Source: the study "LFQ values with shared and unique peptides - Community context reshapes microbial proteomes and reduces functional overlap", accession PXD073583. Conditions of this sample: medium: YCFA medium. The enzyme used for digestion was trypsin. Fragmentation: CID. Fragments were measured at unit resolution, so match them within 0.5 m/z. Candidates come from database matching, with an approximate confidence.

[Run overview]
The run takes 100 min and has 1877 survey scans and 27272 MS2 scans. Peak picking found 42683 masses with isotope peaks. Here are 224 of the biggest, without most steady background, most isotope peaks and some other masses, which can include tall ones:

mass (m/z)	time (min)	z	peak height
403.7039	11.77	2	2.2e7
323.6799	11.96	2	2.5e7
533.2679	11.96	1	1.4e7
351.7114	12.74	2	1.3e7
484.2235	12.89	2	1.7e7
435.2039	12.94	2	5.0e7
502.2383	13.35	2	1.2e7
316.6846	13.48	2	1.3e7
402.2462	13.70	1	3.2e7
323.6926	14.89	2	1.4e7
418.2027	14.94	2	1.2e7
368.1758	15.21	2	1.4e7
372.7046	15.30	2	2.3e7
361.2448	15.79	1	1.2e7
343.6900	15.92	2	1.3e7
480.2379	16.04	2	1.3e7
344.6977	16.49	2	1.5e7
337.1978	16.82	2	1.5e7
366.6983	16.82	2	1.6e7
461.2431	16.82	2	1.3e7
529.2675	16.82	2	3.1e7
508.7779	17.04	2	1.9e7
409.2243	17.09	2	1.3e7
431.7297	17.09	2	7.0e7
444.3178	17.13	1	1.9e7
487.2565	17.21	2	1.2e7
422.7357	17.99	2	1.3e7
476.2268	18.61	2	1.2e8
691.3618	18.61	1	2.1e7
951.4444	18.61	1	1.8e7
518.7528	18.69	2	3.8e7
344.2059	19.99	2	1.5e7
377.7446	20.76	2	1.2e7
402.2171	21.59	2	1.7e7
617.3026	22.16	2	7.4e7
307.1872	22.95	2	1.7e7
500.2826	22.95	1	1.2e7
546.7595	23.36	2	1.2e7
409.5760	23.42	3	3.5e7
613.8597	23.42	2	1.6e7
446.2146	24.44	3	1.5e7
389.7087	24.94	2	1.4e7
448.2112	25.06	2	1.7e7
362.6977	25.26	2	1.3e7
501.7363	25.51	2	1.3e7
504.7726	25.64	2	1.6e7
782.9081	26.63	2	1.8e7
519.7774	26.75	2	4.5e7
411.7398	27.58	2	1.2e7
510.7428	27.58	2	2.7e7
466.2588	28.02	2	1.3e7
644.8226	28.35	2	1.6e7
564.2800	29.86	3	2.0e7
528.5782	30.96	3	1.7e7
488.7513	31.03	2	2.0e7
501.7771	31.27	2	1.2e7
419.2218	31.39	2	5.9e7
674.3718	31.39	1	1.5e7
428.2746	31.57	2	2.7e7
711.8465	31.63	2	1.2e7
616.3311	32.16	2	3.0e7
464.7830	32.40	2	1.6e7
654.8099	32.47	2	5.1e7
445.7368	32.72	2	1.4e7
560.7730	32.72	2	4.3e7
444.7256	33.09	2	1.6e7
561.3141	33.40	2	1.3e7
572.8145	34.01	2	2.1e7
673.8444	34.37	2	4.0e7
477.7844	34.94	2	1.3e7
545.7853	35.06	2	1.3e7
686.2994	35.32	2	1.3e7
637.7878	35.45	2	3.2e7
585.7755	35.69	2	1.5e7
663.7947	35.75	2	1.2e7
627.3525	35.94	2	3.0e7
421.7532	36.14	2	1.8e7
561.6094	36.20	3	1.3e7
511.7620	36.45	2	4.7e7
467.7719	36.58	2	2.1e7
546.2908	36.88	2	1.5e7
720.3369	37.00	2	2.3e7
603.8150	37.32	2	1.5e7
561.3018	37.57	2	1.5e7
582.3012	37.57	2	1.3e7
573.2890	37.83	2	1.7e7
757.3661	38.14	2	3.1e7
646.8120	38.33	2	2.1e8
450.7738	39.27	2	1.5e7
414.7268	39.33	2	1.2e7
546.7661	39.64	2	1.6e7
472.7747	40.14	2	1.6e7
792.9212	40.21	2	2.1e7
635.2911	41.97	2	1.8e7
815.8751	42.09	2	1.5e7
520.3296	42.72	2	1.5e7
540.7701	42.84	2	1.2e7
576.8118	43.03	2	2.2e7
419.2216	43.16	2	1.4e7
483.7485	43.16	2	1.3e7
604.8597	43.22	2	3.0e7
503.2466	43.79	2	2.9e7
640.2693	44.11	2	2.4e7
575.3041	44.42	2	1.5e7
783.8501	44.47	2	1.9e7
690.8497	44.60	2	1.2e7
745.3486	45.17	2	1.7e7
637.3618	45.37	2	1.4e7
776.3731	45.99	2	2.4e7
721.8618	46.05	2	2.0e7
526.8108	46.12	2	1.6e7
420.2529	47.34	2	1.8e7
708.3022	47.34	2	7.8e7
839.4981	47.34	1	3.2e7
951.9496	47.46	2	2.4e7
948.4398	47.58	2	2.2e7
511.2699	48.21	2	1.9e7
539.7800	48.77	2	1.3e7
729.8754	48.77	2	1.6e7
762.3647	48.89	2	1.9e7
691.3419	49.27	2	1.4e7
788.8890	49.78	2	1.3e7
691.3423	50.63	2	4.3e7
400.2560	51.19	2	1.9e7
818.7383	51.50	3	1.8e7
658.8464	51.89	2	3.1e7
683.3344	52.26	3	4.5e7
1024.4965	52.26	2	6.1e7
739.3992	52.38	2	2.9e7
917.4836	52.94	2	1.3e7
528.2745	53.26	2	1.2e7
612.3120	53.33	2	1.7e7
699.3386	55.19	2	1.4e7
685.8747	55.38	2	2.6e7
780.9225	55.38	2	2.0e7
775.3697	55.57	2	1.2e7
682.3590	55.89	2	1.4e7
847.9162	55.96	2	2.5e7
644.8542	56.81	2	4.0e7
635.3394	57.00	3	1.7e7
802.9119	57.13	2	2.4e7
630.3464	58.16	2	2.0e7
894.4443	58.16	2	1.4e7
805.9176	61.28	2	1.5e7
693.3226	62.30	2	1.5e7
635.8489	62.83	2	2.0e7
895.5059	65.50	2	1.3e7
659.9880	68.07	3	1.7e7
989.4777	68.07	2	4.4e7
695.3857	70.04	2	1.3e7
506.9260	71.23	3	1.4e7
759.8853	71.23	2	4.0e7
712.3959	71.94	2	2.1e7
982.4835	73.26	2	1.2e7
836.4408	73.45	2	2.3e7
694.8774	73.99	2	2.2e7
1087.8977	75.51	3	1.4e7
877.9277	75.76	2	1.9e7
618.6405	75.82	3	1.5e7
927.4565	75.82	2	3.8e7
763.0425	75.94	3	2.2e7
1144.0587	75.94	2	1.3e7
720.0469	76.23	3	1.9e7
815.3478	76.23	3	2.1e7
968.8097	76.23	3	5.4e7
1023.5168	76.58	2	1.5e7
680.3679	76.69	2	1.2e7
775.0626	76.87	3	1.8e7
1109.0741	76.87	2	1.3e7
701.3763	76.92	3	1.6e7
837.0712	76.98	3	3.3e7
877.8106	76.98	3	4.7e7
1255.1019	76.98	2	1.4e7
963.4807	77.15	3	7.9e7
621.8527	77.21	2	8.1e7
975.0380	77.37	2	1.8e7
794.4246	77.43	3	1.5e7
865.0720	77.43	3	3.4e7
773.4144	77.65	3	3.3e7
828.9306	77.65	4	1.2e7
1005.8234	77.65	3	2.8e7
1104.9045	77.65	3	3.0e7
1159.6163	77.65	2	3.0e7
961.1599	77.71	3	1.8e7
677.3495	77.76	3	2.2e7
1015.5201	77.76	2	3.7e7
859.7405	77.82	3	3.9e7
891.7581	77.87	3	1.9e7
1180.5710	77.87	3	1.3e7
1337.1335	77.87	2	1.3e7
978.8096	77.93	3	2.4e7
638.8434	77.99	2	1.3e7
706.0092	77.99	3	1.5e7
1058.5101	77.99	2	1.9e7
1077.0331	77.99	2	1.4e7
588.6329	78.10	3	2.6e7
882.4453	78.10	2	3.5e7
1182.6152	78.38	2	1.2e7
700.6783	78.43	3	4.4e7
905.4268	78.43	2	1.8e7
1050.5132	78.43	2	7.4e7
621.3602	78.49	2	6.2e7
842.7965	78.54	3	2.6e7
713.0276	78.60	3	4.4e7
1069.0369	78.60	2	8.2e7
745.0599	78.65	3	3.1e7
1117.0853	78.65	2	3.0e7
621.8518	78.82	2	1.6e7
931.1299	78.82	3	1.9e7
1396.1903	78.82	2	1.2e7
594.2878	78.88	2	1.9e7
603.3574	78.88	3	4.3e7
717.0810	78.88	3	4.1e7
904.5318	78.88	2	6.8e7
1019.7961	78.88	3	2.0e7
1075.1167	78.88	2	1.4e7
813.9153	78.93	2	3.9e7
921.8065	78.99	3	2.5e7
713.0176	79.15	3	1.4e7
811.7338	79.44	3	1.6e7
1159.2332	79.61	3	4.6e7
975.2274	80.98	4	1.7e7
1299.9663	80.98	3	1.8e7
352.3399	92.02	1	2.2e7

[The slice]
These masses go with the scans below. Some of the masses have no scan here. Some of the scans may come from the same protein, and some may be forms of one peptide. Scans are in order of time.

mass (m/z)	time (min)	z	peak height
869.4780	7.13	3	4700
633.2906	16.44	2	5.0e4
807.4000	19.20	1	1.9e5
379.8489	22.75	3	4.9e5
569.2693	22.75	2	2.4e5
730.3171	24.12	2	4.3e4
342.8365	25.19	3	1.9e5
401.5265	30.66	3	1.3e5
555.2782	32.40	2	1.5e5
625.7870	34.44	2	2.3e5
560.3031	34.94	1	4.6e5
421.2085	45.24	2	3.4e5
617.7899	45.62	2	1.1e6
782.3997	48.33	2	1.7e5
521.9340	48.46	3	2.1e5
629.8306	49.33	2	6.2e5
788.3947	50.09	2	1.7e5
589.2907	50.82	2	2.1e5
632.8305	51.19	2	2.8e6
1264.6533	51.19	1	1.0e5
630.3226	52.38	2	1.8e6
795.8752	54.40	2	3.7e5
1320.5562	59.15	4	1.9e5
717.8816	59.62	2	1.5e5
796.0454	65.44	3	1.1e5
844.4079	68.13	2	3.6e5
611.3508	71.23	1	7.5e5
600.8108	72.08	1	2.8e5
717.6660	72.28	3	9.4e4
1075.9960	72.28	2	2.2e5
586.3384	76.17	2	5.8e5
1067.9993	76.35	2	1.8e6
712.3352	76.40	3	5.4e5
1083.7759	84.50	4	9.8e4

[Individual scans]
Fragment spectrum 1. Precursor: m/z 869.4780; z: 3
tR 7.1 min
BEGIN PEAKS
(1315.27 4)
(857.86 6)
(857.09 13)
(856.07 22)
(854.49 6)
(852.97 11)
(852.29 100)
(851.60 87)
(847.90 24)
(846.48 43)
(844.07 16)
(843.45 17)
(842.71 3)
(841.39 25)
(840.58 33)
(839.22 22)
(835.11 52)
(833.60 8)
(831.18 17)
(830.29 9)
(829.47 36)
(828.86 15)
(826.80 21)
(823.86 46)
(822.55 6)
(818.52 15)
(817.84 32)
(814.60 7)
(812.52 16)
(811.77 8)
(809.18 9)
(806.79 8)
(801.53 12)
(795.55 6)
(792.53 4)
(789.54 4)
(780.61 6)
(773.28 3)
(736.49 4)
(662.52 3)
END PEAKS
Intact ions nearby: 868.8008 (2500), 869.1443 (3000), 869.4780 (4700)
Peak assignments: -
Candidates, best first: no reliable match

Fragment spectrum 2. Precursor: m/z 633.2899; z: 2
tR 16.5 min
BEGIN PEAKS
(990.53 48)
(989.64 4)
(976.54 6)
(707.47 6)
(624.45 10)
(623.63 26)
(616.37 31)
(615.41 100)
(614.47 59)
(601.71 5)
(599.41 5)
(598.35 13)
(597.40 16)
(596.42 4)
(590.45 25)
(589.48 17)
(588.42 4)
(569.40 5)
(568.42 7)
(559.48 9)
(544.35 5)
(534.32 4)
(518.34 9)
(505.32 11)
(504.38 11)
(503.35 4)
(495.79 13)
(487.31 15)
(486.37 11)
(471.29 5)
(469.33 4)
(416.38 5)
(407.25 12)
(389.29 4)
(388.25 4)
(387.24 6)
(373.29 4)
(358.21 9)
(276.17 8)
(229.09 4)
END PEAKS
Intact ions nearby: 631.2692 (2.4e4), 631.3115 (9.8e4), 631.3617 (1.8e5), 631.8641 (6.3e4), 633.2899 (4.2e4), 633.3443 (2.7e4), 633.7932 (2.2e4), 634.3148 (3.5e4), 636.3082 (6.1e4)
Peak assignments: -
Candidates, best first: unassigned

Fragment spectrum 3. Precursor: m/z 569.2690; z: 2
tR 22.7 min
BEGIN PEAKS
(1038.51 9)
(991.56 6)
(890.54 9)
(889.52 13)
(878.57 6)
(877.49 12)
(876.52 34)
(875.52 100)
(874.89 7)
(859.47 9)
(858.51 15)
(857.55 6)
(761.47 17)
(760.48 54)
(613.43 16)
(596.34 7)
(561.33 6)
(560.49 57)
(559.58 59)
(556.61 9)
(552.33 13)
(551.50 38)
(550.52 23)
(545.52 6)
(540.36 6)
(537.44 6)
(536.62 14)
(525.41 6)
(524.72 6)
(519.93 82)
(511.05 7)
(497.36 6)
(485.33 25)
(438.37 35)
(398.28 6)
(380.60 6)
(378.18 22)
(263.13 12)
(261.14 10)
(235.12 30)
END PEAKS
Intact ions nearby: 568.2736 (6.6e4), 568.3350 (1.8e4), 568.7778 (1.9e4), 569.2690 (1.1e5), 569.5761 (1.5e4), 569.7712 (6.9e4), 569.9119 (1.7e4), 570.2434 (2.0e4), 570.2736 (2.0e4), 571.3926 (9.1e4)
Peak assignments: 261.14 = y2 | 398.28 = y3 | 485.33 = y4 | 613.43 = y5 | 760.48 = y6 | 875.52 = y7 | 438.37 = y7(2+) | 1038.51 = y8 | 519.93 = y8(2+) | 263.13 = b2 | 378.18 = b3 | 525.41 = b4 | 877.49 = b7 | 991.56 = b8 | 596.34 = y5-NH3 | 857.55 = y7-H2O | 858.51 = y7-NH3 | 235.12 = a2 | 497.36 = a4 | 761.47 = y6 iso1 | 876.52 = y7 iso1 | 878.57 = b7 iso1
Candidates, best first:
#1 VYDFQSHNK 0.99

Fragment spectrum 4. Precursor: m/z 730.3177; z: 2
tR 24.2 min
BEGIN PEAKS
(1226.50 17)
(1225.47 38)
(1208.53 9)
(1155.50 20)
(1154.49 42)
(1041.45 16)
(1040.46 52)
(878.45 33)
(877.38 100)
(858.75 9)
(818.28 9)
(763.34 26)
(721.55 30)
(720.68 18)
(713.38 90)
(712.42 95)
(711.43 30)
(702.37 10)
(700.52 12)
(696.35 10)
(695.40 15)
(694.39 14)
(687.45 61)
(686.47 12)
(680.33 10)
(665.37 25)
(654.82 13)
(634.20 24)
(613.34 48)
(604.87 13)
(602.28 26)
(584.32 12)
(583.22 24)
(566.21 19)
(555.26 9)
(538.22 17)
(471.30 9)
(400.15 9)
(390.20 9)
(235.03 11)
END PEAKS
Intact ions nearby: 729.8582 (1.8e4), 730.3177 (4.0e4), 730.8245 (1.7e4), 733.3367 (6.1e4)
Peak assignments: 390.20 = y4 | 634.20 = y6 | 763.34 = y7 | 877.38 = y8 | 1040.46 = y9 | 1154.49 = y10 | 1225.47 = y11 | 613.34 = y11(2+) | 235.03 = b2 | 583.22 = b5 | 1208.53 = y11-NH3 | 566.21 = b5-NH3 | 680.33 = b6-NH3 | 555.26 = a5 | 721.55 = precursor-H2O(2+) | 878.45 = y8 iso1 | 1041.45 = y9 iso1 | 1155.50 = y10 iso1 | 1226.50 = y11 iso1
Candidates, best first:
#1 YAANYNEDETAAK 0.99

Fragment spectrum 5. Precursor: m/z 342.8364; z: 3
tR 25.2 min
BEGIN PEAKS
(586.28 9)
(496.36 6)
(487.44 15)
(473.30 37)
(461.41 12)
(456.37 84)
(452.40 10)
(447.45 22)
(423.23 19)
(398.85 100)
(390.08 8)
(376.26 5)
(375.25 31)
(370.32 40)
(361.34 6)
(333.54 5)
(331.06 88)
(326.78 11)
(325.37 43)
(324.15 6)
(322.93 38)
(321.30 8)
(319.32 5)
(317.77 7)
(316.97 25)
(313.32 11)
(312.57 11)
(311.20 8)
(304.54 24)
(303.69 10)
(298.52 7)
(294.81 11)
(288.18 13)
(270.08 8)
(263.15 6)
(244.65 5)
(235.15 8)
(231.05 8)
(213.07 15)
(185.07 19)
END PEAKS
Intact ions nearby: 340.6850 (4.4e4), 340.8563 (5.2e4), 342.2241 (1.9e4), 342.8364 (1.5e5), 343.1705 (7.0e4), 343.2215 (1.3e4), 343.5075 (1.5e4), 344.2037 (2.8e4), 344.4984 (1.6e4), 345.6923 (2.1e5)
Peak assignments: -
Candidates, best first: not identified

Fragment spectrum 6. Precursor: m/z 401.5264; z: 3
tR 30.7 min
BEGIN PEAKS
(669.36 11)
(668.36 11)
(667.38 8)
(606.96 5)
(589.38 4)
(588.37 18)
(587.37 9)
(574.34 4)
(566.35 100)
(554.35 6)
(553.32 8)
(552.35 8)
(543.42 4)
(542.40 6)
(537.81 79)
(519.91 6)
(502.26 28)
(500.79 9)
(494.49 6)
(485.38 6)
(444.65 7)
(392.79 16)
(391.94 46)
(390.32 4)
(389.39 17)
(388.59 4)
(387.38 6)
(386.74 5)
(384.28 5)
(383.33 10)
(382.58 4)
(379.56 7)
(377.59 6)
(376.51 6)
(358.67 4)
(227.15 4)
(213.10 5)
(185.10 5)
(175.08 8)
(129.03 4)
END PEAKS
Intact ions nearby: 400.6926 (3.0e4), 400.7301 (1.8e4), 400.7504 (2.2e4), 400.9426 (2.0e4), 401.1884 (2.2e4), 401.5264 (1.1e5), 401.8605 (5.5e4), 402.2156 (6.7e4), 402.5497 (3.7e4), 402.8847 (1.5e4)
Peak assignments: 502.26 = y4 | 444.65 = y8(2+) | 537.81 = y10(2+) | 566.35 = y11(2+) | 129.03 = b2 | 588.37 = b7 | 668.36 = y6-H2O | 669.36 = y6-NH3 | 589.38 = b7 iso1
Candidates, best first:
#1 AGADMAAISMHK 0.99

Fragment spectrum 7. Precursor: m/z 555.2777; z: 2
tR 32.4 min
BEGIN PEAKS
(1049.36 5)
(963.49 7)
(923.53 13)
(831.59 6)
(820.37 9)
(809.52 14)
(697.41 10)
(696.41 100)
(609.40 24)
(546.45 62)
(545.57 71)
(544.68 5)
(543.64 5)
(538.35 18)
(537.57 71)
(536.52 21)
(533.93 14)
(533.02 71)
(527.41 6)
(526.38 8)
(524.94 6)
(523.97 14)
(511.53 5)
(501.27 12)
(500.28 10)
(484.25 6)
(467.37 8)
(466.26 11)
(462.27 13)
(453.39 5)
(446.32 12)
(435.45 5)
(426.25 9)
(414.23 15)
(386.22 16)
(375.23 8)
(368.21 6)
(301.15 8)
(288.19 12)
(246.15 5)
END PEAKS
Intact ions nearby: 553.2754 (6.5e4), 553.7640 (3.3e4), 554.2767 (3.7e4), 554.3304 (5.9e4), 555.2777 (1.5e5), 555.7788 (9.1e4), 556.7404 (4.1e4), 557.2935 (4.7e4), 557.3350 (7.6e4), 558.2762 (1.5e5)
Peak assignments: 246.15 = y2 | 375.23 = y3 | 446.32 = y4 | 609.40 = y5 | 696.41 = y6 | 809.52 = y7 | 923.53 = y8 | 462.27 = y8(2+) | 301.15 = b3 | 414.23 = b4 | 501.27 = b5 | 963.49 = b9 | 453.39 = y8-H2O(2+) | 484.25 = b5-NH3 | 386.22 = a4 | 697.41 = y6 iso1
Candidates, best first:
#1 ADNLSYAEVK 0.99

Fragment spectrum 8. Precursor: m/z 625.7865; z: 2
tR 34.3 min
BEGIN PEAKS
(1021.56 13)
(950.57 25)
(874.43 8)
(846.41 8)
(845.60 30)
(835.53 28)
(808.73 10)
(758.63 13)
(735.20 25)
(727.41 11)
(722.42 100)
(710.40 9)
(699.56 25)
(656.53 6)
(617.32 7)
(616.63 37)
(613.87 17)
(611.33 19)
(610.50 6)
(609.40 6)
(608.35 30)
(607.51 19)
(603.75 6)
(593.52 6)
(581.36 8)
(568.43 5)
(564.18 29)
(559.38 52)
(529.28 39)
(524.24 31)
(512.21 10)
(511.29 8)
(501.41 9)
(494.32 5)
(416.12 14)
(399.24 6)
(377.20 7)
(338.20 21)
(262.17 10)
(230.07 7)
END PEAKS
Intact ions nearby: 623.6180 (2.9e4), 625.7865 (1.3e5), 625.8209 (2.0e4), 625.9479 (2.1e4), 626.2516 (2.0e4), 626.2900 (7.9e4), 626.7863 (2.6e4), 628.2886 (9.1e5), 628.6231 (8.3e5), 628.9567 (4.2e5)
Peak assignments: 262.17 = y2 | 377.20 = y3 | 524.24 = y4 | 722.42 = y6 | 835.53 = y7 | 950.57 = y8 | 1021.56 = y9 | 568.43 = y10(2+) | 230.07 = b2 | 416.12 = b4 | 529.28 = b5 | 727.41 = b7 | 874.43 = b8 | 559.38 = y10-H2O(2+) | 399.24 = b4-NH3 | 512.21 = b5-NH3 | 611.33 = b6-NH3 | 710.40 = b7-NH3 | 511.29 = b5-H2O or y9(2+) | 616.63 = precursor-H2O(2+)
Candidates, best first:
#1 DNADIVVM(+15.99)DSR 0.99

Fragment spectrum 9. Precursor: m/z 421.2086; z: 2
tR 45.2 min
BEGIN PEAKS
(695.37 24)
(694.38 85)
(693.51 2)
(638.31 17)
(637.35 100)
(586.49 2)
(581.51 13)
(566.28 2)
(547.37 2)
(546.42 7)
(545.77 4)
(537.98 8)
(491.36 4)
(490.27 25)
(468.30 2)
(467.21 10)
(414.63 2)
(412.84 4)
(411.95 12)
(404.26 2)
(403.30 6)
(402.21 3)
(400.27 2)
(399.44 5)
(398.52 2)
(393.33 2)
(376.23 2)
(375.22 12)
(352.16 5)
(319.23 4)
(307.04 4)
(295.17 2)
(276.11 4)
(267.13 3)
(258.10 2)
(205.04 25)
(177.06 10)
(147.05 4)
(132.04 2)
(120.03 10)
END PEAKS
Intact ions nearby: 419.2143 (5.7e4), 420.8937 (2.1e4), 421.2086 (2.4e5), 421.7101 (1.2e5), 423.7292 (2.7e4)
Peak assignments: 147.05 = y1 | 276.11 = y2 | 375.22 = y3 | 490.27 = y4 | 637.35 = y5 | 319.23 = y5(2+) | 694.38 = y6 | 205.04 = b2 | 352.16 = b3 | 467.21 = b4 | 566.28 = b5 | 258.10 = y2-H2O | 177.06 = a2 | 376.23 = y3 iso1 | 468.30 = b4 iso1 | 491.36 = y4 iso1 | 638.31 = y5 iso1
Candidates, best first:
#1 FGFDVEK 0.99

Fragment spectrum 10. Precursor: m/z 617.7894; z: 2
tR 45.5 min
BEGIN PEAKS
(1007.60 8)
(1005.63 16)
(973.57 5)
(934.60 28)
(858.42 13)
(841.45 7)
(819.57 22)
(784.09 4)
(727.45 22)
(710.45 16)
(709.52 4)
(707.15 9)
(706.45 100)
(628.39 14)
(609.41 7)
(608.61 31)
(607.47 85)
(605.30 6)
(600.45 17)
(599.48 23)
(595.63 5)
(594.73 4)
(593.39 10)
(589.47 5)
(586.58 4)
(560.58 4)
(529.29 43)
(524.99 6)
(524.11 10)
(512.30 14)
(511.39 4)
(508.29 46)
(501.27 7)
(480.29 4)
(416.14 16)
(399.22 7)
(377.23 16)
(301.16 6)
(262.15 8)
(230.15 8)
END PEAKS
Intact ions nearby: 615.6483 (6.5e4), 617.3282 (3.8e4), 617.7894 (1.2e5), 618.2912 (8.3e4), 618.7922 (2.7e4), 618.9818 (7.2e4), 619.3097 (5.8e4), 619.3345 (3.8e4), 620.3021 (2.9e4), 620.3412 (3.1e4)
Against scan 8, the neutral mass is about 15.99 Da lighter. The peaks in common include that scan's b2, b4, b5, b7, y2 and y3. Moved by the same mass: that scan's b8 to 858.42, y4 to 508.29, y6 to 706.45, y7 to 819.57, y8 to 934.60.
Peak assignments: 262.15 = y2 | 377.23 = y3 | 508.29 = y4 | 607.47 = y5 | 706.45 = y6 | 819.57 = y7 | 934.60 = y8 | 1005.63 = y9 | 560.58 = y10(2+) | 230.15 = b2 | 301.16 = b3 | 416.14 = b4 | 529.29 = b5 | 628.39 = b6 | 727.45 = b7 | 858.42 = b8 | 973.57 = b9 | 589.47 = y5-H2O | 399.22 = b4-NH3 | 511.39 = b5-H2O | 512.30 = b5-NH3 | 709.52 = b7-H2O | 710.45 = b7-NH3 | 841.45 = b8-NH3 | 501.27 = a5 | 608.61 = y5 iso1
Candidates, best first:
#1 DNADIVVMDSR 0.99

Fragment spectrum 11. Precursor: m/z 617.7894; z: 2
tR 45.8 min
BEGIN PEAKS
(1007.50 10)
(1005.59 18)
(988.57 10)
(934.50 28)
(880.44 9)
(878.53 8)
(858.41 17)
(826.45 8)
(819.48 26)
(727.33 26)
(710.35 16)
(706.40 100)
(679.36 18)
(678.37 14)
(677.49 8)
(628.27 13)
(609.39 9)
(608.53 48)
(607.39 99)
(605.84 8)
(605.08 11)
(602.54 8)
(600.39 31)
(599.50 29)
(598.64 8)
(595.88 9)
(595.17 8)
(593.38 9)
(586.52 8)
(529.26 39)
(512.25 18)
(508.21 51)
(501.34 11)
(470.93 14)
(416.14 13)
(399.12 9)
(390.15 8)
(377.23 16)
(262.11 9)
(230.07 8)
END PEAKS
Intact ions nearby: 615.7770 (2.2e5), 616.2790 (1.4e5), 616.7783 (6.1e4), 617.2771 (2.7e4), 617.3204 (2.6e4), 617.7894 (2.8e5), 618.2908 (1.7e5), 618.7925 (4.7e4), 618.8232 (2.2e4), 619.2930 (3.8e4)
The same precursor as scan 10 and at about the same time. Recurring here: that scan's y2, y3, y4, y5, y6, y7, y8 and y9.
Peak assignments: 262.11 = y2 | 377.23 = y3 | 508.21 = y4 | 607.39 = y5 | 706.40 = y6 | 819.48 = y7 | 934.50 = y8 | 1005.59 = y9 | 230.07 = b2 | 416.14 = b4 | 529.26 = b5 | 628.27 = b6 | 727.33 = b7 | 858.41 = b8 | 399.12 = b4-NH3 | 512.25 = b5-NH3 | 710.35 = b7-NH3 | 608.53 = y5 iso1
Candidates, best first:
#1 DNADIVVMDSR 0.99

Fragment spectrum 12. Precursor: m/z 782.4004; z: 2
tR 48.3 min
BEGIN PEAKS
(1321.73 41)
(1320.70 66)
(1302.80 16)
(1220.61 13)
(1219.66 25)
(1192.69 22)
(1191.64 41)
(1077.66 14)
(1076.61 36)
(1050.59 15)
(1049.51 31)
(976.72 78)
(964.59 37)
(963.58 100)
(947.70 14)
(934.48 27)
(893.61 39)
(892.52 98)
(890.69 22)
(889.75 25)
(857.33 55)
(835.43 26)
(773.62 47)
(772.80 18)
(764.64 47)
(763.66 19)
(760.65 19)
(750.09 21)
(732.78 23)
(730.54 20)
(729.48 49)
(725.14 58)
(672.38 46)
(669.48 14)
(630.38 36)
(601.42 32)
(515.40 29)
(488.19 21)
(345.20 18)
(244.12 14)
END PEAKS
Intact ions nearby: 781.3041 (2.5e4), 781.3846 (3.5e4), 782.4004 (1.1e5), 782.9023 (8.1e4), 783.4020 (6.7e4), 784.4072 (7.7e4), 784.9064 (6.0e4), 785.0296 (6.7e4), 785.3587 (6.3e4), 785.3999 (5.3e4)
Peak assignments: 515.40 = y5 | 630.38 = y6 | 729.48 = y7 | 892.52 = y8 | 963.58 = y9 | 1076.61 = y10 | 1191.64 = y11 | 1320.70 = y12 | 725.14 = y13(2+) | 488.19 = b4 | 601.42 = b5 | 672.38 = b6 | 835.43 = b7 | 934.48 = b8 | 1049.51 = b9 | 1219.66 = b11 | 244.12 = y2 or b2 | 345.20 = a3 or y3 | 1302.80 = y12-H2O or b12-H2O | 773.62 = precursor-H2O(2+) | 730.54 = y7 iso1 | 893.61 = y8 iso1 | 964.59 = y9 iso1 | 1050.59 = b9 iso1 | 1077.66 = y10 iso1 | 1192.69 = y11 iso1 | 1220.61 = b11 iso1 | 1321.73 = y12 iso1
Candidates, best first:
#1 DKEDLAYVDAVTPK 0.99

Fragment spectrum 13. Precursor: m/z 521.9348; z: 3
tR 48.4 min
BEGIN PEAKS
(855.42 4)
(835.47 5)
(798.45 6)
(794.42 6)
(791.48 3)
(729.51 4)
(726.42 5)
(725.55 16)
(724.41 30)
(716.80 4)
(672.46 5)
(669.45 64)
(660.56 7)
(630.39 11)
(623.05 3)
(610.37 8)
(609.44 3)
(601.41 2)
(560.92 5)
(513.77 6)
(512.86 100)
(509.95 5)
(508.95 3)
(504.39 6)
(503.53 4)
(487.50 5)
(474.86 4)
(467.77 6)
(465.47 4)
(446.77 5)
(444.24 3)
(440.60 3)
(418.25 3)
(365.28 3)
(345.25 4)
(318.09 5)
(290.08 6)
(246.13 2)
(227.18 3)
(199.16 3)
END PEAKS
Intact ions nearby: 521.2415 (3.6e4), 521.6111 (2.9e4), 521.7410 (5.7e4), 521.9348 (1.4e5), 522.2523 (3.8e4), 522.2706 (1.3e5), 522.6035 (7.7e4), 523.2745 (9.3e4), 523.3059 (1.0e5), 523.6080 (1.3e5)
Same neutral mass as scan 12, at another charge and at about the same time. The peaks in common include that scan's b6, b7, y6 and y7.
Peak assignments: 630.39 = y6 | 729.51 = y7 | 365.28 = y7(2+) | 446.77 = y8(2+) | 724.41 = y13(2+) | 672.46 = b6 | 835.47 = b7 | 418.25 = b7(2+) | 467.77 = b8(2+) | 560.92 = b10(2+) | 610.37 = b11(2+)
Candidates, best first:
#1 DKEDLAYVDAVTPK 0.99

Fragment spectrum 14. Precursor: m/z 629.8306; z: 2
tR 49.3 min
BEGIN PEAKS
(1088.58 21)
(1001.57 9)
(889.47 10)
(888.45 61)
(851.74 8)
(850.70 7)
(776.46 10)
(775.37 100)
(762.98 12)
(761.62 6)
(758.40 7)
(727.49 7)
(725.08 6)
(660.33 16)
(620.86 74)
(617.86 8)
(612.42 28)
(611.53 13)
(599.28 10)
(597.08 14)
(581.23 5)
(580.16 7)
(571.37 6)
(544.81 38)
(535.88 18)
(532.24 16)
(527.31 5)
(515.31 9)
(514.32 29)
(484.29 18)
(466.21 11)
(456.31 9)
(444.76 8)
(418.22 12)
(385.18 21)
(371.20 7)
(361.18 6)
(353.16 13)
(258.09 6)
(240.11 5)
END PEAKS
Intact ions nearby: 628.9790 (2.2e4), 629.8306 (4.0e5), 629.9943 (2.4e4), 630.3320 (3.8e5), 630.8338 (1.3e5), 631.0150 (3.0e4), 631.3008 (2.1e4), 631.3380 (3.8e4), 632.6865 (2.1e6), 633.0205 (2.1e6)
Peak assignments: 361.18 = y2 | 418.22 = y3 | 532.24 = y4 | 660.33 = y5 | 775.37 = y6 | 888.45 = y7 | 444.76 = y7(2+) | 1001.57 = y8 | 1088.58 = y9 | 544.81 = y9(2+) | 580.16 = y10(2+) | 258.09 = b3 | 371.20 = b4 | 484.29 = b5 | 599.28 = b6 | 727.49 = b7 | 514.32 = y4-H2O | 758.40 = y6-NH3 | 535.88 = y9-H2O(2+) | 240.11 = b3-H2O | 353.16 = b4-H2O | 466.21 = b5-H2O | 456.31 = a5 | 620.86 = precursor-H2O(2+) | 515.31 = y4-H2O iso1 | 776.46 = y6 iso1 | 889.47 = y7 iso1
Candidates, best first:
#1 VASLIDQNGWR 0.99

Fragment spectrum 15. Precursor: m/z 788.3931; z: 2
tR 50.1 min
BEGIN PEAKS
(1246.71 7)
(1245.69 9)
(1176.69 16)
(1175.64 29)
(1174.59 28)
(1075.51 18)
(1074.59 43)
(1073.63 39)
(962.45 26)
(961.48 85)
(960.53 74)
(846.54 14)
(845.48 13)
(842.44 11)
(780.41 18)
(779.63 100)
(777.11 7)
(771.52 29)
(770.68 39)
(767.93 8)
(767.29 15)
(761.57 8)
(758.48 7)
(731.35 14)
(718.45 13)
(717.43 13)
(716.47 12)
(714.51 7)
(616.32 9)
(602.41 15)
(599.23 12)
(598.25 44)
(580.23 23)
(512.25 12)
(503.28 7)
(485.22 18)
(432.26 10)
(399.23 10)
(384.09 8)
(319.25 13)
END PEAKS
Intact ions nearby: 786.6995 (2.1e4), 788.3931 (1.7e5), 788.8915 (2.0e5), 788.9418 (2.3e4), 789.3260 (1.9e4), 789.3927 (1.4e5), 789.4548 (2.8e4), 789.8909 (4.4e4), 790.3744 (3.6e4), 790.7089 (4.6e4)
Peak assignments: -
Candidates, best first: unassigned

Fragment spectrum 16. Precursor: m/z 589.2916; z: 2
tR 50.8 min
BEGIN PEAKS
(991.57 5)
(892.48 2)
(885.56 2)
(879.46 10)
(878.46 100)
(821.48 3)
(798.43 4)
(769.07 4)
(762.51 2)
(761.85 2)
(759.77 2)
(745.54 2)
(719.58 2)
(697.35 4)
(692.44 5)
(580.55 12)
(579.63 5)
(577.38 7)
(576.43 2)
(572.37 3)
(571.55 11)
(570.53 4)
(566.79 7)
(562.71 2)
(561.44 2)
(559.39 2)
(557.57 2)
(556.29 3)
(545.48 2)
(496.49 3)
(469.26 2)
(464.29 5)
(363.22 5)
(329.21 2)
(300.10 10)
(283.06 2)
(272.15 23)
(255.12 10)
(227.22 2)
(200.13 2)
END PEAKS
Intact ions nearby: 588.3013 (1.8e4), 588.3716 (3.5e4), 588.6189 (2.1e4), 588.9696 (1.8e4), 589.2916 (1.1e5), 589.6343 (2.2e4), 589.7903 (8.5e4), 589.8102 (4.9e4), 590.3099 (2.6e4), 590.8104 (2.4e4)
Peak assignments: 363.22 = y3 | 464.29 = y4 | 577.38 = y5 | 692.44 = y6 | 821.48 = y7 | 878.46 = y8 | 991.57 = y9 | 496.49 = y9(2+) | 300.10 = b2 | 559.39 = y5-H2O | 469.26 = b4-NH3 | 697.35 = b6-NH3 | 798.43 = b7-NH3 | 272.15 = a2 | 329.21 = a3 | 580.55 = precursor-H2O(2+) | 879.46 = y8 iso1
Candidates, best first:
#1 WIGEDLTSEK 0.99

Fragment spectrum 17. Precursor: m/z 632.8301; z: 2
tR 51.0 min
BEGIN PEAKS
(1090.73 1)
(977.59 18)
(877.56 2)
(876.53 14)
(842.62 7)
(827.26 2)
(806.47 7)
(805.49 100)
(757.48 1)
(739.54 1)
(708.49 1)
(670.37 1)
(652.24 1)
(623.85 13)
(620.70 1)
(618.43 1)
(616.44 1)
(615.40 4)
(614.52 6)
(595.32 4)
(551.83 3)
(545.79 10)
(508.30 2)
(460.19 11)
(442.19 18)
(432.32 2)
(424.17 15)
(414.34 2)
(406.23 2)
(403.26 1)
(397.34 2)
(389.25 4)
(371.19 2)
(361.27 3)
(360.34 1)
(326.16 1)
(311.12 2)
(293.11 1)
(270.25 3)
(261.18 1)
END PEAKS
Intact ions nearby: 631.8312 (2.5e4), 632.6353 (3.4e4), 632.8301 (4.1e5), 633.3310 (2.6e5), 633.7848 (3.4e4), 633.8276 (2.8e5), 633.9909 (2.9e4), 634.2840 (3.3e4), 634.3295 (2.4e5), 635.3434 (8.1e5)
Peak assignments: 508.30 = y4 | 595.32 = y5 | 805.49 = y7 | 876.53 = y8 | 977.59 = y9 | 545.79 = y10(2+) | 389.25 = b4 | 460.19 = b5 | 757.48 = b8 | 270.25 = b3-H2O | 442.19 = b5-H2O | 432.32 = a5 | 623.85 = precursor-H2O(2+) | 806.47 = y7 iso1 | 877.56 = y8 iso1
Candidates, best first:
#1 SSITAPLSFGER 0.99

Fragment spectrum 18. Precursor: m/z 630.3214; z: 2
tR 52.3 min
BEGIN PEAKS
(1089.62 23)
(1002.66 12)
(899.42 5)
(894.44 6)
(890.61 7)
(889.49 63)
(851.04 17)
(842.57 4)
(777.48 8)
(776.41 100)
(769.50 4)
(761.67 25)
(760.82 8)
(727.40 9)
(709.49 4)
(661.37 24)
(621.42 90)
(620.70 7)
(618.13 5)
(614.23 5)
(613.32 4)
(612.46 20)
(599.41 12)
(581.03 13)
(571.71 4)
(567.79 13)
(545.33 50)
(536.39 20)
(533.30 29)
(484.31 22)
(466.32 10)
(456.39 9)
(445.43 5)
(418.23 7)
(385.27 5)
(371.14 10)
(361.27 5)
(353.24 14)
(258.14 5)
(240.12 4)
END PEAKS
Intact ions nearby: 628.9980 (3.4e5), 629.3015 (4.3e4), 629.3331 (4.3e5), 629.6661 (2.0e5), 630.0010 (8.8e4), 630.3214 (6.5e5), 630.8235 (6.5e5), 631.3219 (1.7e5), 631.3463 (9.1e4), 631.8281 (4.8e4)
Against scan 14, the neutral mass is about 0.98 Da heavier. Recurring here: scan 14's b3, b4, b5, b6, b7, y2 and y3.
Peak assignments: 361.27 = y2 | 418.23 = y3 | 533.30 = y4 | 661.37 = y5 | 776.41 = y6 | 889.49 = y7 | 445.43 = y7(2+) | 1002.66 = y8 | 1089.62 = y9 | 545.33 = y9(2+) | 581.03 = y10(2+) | 258.14 = b3 | 371.14 = b4 | 484.31 = b5 | 599.41 = b6 | 727.40 = b7 | 842.57 = b8 | 899.42 = b9 | 536.39 = y9-H2O(2+) | 240.12 = b3-H2O | 353.24 = b4-H2O | 466.32 = b5-H2O | 709.49 = b7-H2O | 456.39 = a5 | 621.42 = precursor-H2O(2+) | 777.48 = y6 iso1 | 890.61 = y7 iso1
Candidates, best first:
#1 VASLIDQN(+0.98)GWR 0.99

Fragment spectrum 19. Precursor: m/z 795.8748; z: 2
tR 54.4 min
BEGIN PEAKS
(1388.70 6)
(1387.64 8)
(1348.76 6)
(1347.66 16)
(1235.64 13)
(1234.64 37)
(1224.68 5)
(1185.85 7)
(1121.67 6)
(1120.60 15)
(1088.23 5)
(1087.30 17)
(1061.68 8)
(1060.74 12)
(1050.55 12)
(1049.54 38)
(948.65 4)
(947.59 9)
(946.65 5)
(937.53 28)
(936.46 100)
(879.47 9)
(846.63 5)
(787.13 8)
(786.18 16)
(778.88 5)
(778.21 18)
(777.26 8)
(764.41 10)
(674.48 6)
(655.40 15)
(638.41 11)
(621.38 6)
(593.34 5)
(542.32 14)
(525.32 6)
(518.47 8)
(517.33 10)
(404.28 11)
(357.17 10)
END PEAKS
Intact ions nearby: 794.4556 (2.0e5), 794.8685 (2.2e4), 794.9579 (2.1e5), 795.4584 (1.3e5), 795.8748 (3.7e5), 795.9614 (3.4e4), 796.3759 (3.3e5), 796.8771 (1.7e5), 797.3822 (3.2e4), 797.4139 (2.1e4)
Peak assignments: 764.41 = y6 | 879.47 = y7 | 936.46 = y8 | 1049.54 = y9 | 1120.60 = y10 | 1234.64 = y11 | 1347.66 = y12 | 674.48 = y12(2+) | 357.17 = b3 | 542.32 = b5 | 655.40 = b6 | 1224.68 = b11 | 1387.64 = b12 | 525.32 = b5-NH3 | 638.41 = b6-NH3 | 937.53 = y8 iso1 | 1050.55 = y9 iso1 | 1121.67 = y10 iso1 | 1235.64 = y11 iso1 | 1348.76 = y12 iso1 | 1388.70 = b12 iso1
Candidates, best first:
#1 NEINAIGDYYAYGK 0.99

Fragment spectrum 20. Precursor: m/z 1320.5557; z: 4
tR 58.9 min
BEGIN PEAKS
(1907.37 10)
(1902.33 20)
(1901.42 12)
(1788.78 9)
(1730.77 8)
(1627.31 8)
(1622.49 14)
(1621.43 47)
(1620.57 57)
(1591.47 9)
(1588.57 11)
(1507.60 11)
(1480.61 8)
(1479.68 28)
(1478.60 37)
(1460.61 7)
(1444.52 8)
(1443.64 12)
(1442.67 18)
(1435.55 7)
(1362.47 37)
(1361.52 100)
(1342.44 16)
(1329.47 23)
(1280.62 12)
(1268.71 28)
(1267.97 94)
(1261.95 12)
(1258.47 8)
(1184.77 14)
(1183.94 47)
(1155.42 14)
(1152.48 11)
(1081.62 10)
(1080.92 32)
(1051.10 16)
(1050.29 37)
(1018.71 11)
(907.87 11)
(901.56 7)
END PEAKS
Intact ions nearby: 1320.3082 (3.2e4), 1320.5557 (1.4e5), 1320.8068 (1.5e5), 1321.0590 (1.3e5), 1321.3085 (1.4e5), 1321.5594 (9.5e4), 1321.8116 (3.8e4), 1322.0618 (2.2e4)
Peak assignments: -
Candidates, best first: unidentified

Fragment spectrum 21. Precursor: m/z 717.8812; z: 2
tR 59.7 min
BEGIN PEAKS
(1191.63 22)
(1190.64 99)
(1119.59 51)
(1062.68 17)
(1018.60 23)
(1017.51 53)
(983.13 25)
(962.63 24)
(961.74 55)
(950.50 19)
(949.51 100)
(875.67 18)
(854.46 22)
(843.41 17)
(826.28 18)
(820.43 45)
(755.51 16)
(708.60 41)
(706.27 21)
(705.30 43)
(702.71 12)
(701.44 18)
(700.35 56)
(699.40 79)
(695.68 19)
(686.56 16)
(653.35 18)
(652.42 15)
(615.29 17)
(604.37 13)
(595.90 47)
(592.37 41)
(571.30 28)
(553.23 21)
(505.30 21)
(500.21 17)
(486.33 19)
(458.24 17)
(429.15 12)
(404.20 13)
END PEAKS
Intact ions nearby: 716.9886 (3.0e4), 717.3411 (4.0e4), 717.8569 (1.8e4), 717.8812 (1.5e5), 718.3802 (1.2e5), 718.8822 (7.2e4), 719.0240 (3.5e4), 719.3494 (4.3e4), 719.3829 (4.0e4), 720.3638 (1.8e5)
Peak assignments: 505.30 = y5 | 592.37 = y6 | 705.30 = y7 | 820.43 = y8 | 949.51 = y9 | 1062.68 = y10 | 1119.59 = y11 | 1190.64 = y12 | 595.90 = y12(2+) | 652.42 = y13(2+) | 486.33 = b5 | 615.29 = b6 | 843.41 = b8 | 1017.51 = b10 | 458.24 = a5 | 708.60 = precursor-H2O(2+) | 706.27 = y7 iso1 | 950.50 = y9 iso1 | 1018.60 = b10 iso1 | 1191.63 = y12 iso1
Candidates, best first:
#1 MIAGLEDISSGTLK 0.99

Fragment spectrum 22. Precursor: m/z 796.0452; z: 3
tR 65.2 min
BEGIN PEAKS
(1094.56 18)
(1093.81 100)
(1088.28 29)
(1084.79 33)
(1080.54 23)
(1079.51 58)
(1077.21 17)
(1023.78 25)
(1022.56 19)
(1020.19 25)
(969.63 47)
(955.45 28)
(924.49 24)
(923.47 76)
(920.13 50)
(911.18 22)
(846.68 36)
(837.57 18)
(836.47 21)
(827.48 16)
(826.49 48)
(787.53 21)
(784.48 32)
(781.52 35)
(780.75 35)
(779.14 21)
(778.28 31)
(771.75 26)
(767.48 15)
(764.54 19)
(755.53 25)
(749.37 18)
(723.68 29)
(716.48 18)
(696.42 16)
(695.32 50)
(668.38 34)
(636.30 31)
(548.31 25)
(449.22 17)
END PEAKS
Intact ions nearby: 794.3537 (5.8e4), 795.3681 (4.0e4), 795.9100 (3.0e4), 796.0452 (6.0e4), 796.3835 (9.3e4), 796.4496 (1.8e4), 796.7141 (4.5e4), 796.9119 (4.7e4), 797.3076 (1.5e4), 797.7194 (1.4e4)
Peak assignments: 449.22 = y4 | 548.31 = y5 | 695.32 = y6 | 826.49 = y7 | 955.45 = y8 | 1020.19 = y18(2+) | 1093.81 = y19(2+) | 716.48 = b13(2+) | 780.75 = b14(2+) | 846.68 = b15(2+) | 920.13 = b16(2+) | 969.63 = b17(2+) | 1077.21 = b19(2+) | 696.42 = y6 iso1 | 827.48 = y7 iso1
Candidates, best first:
#1 VTFGIRPEDVDDSEMFVNTSK 0.99

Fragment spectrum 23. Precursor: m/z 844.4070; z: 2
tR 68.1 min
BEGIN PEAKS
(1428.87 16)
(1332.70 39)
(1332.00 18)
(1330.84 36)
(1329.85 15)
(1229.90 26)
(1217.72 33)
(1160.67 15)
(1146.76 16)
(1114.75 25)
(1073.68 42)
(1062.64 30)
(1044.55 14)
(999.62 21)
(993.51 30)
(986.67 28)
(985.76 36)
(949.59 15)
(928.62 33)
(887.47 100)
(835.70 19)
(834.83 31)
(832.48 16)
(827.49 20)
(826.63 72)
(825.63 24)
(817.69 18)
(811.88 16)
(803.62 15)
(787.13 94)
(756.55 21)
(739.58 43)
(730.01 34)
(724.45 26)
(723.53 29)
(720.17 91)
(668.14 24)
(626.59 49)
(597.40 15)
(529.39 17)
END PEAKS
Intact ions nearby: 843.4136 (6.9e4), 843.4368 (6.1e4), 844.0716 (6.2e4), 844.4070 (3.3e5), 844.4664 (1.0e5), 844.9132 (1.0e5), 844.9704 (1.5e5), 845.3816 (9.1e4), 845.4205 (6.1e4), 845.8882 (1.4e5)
Peak assignments: 724.45 = y6 | 887.47 = y7 | 1073.68 = y9 | 1160.67 = y10 | 1217.72 = y11 | 1332.70 = y12 | 723.53 = y13(2+) | 597.40 = b6-H2O
Candidates, best first:
#1 ELIDGSSVYDFDVTK 0.99

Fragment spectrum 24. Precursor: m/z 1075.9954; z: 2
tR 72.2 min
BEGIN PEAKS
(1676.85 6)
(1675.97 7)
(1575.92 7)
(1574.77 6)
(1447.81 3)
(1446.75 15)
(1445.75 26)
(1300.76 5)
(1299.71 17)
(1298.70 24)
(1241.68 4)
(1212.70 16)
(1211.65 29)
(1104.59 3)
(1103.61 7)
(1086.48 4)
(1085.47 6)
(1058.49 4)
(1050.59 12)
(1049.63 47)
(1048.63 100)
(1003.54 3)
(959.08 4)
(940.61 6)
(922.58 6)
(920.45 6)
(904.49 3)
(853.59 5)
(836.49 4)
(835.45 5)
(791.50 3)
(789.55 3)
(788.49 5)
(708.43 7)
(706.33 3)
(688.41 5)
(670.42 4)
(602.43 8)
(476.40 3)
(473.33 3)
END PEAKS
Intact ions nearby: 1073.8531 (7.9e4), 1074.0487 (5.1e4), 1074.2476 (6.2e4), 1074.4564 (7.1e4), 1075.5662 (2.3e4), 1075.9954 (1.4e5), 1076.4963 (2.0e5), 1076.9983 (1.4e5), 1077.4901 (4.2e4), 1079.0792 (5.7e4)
Peak assignments: 473.33 = y4 | 602.43 = y5 | 788.49 = y6 | 1048.63 = y8 | 1211.65 = y9 | 1298.70 = y10 | 1445.75 = y11 | 1574.77 = y12 | 1675.97 = y13 | 959.08 = y15(2+) | 476.40 = b4 | 706.33 = b6 | 853.59 = b7 | 940.61 = b8 | 1103.61 = b9 | 688.41 = b6-H2O | 835.45 = b7-H2O | 922.58 = b8-H2O | 1085.47 = b9-H2O | 789.55 = y6 iso1 | 1049.63 = y8 iso1 | 1104.59 = b9 iso1 | 1212.70 = y9 iso1 | 1299.71 = y10 iso1 | 1446.75 = y11 iso1 | 1575.92 = y12 iso1 | 1676.85 = y13 iso1
Candidates, best first:
#1 SM(+15.99)QLTEFSYPYWENIAR 0.99

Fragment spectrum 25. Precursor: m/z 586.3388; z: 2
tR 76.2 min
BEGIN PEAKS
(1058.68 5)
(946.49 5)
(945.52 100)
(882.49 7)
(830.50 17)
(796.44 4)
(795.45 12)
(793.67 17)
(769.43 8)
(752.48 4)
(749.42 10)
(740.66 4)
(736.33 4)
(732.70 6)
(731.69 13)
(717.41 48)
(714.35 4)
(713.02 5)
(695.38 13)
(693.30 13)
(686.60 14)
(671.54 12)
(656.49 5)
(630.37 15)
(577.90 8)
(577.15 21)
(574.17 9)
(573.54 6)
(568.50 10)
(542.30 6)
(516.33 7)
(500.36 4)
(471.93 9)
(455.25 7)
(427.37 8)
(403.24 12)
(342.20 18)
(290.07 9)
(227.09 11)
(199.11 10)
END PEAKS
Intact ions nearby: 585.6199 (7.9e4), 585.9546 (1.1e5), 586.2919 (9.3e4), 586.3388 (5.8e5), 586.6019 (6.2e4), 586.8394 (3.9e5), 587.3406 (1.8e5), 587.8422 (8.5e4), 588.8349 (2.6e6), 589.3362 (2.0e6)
Peak assignments: 290.07 = y2 | 403.24 = y3 | 516.33 = y4 | 630.37 = y5 | 717.41 = y6 | 830.50 = y7 | 945.52 = y8 | 1058.68 = y9 | 227.09 = b2 | 342.20 = b3 | 455.25 = b4 | 542.30 = b5 | 656.49 = b6 | 769.43 = b7 | 882.49 = b8 | 752.48 = b7-NH3 | 199.11 = a2 | 427.37 = a4 | 577.15 = precursor-H2O(2+) | 946.49 = y8 iso1
Candidates, best first:
#1 ILDLSNLLDR 0.99

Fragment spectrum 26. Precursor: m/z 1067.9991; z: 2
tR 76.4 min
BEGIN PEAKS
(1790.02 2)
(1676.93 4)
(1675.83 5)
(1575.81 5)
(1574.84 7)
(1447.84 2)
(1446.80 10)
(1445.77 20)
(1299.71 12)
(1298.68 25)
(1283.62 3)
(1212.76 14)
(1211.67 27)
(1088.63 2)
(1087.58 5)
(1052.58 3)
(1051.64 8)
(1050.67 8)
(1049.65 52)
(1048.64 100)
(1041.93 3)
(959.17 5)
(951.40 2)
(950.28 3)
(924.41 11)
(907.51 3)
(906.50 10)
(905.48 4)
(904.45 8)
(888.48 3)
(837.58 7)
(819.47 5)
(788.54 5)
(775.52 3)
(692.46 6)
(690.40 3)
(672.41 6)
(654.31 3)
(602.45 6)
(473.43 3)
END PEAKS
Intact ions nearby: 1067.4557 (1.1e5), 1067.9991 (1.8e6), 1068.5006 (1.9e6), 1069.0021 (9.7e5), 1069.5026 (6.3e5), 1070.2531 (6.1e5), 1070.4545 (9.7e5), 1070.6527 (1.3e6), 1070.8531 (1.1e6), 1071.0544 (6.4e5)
Relative to scan 24, the neutral mass is about 15.99 Da lighter. Shared peaks include scan 24's y6, y8, y9, y10, y11, y12, y13 and y15(2+). Moved by the same mass: that scan's b6 to 690.40, b7 to 837.58, b8 to 924.41, b9 to 1087.58.
Peak assignments: 473.43 = y4 | 602.45 = y5 | 788.54 = y6 | 1048.64 = y8 | 1211.67 = y9 | 1298.68 = y10 | 1445.77 = y11 | 1574.84 = y12 | 1675.83 = y13 | 959.17 = y15(2+) | 690.40 = b6 | 837.58 = b7 | 924.41 = b8 | 1087.58 = b9 | 672.41 = b6-H2O | 819.47 = b7-H2O | 906.50 = b8-H2O | 1049.65 = y8 iso1 | 1088.63 = b9 iso1 | 1212.76 = y9 iso1 | 1299.71 = y10 iso1 | 1446.80 = y11 iso1 | 1575.81 = y12 iso1 | 1676.93 = y13 iso1
Candidates, best first:
#1 SMQLTEFSYPYWENIAR 0.99

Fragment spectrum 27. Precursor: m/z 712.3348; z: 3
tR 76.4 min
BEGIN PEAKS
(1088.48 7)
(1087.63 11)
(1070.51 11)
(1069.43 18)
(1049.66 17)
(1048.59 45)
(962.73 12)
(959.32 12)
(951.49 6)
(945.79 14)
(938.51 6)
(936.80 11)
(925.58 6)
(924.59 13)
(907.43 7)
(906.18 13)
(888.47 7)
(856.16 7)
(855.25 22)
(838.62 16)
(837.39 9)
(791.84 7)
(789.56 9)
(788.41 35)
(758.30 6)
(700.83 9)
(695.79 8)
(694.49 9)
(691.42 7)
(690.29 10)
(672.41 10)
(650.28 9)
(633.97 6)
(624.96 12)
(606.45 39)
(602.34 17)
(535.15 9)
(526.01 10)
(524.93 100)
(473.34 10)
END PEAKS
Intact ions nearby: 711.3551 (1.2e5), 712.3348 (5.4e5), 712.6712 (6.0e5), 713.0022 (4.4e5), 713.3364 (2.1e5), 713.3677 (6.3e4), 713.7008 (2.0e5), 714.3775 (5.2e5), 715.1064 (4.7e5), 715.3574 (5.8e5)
The same neutral mass as scan 26, at another charge and at about the same time. The peaks in common include that scan's b7, b8, b9, y4, y5, y6, y8 and y15(2+).
Peak assignments: 473.34 = y4 | 602.34 = y5 | 788.41 = y6 | 951.49 = y7 | 1048.59 = y8 | 524.93 = y8(2+) | 606.45 = y9(2+) | 650.28 = y10(2+) | 838.62 = y13(2+) | 959.32 = y15(2+) | 690.29 = b6 | 837.39 = b7 | 924.59 = b8 | 1087.63 = b9 | 945.79 = b15(2+) | 672.41 = b6-H2O | 758.30 = b12-H2O(2+) | 789.56 = y6 iso1 | 925.58 = b8 iso1 | 1049.66 = y8 iso1 | 1088.48 = b9 iso1
Candidates, best first:
#1 SMQLTEFSYPYWENIAR 0.99

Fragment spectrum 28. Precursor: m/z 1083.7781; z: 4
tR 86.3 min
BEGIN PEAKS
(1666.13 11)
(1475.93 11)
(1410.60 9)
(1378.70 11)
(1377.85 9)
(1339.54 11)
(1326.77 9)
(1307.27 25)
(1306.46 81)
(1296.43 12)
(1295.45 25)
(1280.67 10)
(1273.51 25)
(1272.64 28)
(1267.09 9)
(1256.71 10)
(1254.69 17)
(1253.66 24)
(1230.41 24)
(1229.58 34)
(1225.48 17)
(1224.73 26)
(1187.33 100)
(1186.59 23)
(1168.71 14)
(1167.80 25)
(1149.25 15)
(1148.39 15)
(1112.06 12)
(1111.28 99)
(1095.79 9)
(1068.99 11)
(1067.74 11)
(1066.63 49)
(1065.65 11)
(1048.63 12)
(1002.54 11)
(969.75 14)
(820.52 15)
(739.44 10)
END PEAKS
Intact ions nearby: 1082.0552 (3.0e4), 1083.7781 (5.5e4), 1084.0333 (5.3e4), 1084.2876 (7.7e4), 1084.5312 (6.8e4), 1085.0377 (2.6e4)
Peak assignments: 1068.99 = y20(2+) | 1253.66 = y24(2+) | 1148.39 = b20(2+)
Candidates, best first:
#1 DM(+15.99)SGYENYLAKDEFFGGQQVTKILTDLSGNIITVNYGSK 0.60

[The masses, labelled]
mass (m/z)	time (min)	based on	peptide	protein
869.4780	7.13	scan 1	unassigned	-
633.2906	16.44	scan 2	unassigned	-
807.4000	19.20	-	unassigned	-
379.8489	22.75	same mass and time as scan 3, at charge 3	VYDFQSHNK	MacB-like periplasmic core domain (A0A1M5T4Y0)
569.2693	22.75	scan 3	VYDFQSHNK	MacB-like periplasmic core domain (A0A1M5T4Y0)
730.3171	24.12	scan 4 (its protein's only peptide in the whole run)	YAANYNEDETAAK	DUF5703 domain-containing protein (A0A1M5V3B9) (rests on one peptide)
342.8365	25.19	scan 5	unassigned	-
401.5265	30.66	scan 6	AGADMAAISMHK	Arginine/lysine/ornithine decarboxylase (A0A1M5UVA0)
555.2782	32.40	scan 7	ADNLSYAEVK	Ribonucleoside-triphosphate reductase class III catalytic subunit (A0A1M5ZM08)
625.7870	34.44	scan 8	DNADIVVM(+15.99)DSR	MacB-like periplasmic core domain (A0A1M5T4Y0)
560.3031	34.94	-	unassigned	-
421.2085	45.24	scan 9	FGFDVEK	Multiple sugar transport system ATP-binding protein (A0A1M5ZY59)
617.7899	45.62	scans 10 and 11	DNADIVVMDSR	MacB-like periplasmic core domain (A0A1M5T4Y0)
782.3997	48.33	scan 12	DKEDLAYVDAVTPK	Arginine/lysine/ornithine decarboxylase (A0A1M5UVA0)
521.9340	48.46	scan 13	DKEDLAYVDAVTPK	Arginine/lysine/ornithine decarboxylase (A0A1M5UVA0)
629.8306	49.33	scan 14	VASLIDQNGWR	MacB-like periplasmic core domain (A0A1M5T4Y0)
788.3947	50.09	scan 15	unassigned	-
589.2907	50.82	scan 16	WIGEDLTSEK	Ribonucleoside-triphosphate reductase class III catalytic subunit (A0A1M5ZM08)
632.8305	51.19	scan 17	SSITAPLSFGER	MacB-like periplasmic core domain (A0A1M5T4Y0)
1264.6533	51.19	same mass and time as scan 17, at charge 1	SSITAPLSFGER	MacB-like periplasmic core domain (A0A1M5T4Y0)
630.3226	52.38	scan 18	VASLIDQN(+0.98)GWR	MacB-like periplasmic core domain (A0A1M5T4Y0)
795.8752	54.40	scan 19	NEINAIGDYYAYGK	Arginine/lysine/ornithine decarboxylase (A0A1M5UVA0)
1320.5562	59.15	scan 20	unassigned	-
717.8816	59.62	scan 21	MIAGLEDISSGTLK	Multiple sugar transport system ATP-binding protein (A0A1M5ZY59)
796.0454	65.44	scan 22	VTFGIRPEDVDDSEMFVNTSK	Multiple sugar transport system ATP-binding protein (A0A1M5ZY59)
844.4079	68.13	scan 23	ELIDGSSVYDFDVTK	Arginine/lysine/ornithine decarboxylase (A0A1M5UVA0)
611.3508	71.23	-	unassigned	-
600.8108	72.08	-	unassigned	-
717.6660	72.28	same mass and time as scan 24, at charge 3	SM(+15.99)QLTEFSYPYWENIAR	MacB-like periplasmic core domain (A0A1M5T4Y0)
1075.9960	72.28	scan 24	SM(+15.99)QLTEFSYPYWENIAR	MacB-like periplasmic core domain (A0A1M5T4Y0)
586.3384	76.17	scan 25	ILDLSNLLDR	Multiple sugar transport system ATP-binding protein (A0A1M5ZY59)
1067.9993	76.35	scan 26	SMQLTEFSYPYWENIAR	MacB-like periplasmic core domain (A0A1M5T4Y0)
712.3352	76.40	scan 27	SMQLTEFSYPYWENIAR	MacB-like periplasmic core domain (A0A1M5T4Y0)
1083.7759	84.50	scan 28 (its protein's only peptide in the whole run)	DM(+15.99)SGYENYLAKDEFFGGQQVTKILTDLSGNIITVNYGSK (uncertain)	Extracellular solute-binding protein (A0A3R6H1F6), if the peptide is right (rests on one peptide)

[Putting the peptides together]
- Scans 3, 8, 10, 11, 14, 17, 18, 24, 26 and 27: 5 peptides of MacB-like periplasmic core domain (SAMN02745229_00489, A0A1M5T4Y0, Butyrivibrio fibrisolvens). These scans cover residues 41-51, 266-277, 323-333, 352-368 and 418-426 of its 438 residues.
- Scans 6, 12, 13, 19 and 23: 4 peptides of Arginine/lysine/ornithine decarboxylase (SAMN02745229_00756, A0A1M5UVA0, Butyrivibrio fibrisolvens). These scans cover residues 217-228, 297-325 and 390-403 of its 487 residues.
- Scans 7 and 16: 2 peptides of Ribonucleoside-triphosphate reductase class III catalytic subunit (SAMN02745229_02408, A0A1M5ZM08, Butyrivibrio fibrisolvens). These scans cover residues 260-269 and 511-520 of its 870 residues.
- Scans 9, 21, 22 and 25: 4 peptides of Multiple sugar transport system ATP-binding protein (SAMN02745229_02820, A0A1M5ZY59, Butyrivibrio fibrisolvens). These scans cover residues 49-62, 121-130, 283-303 and 349-355 of its 369 residues.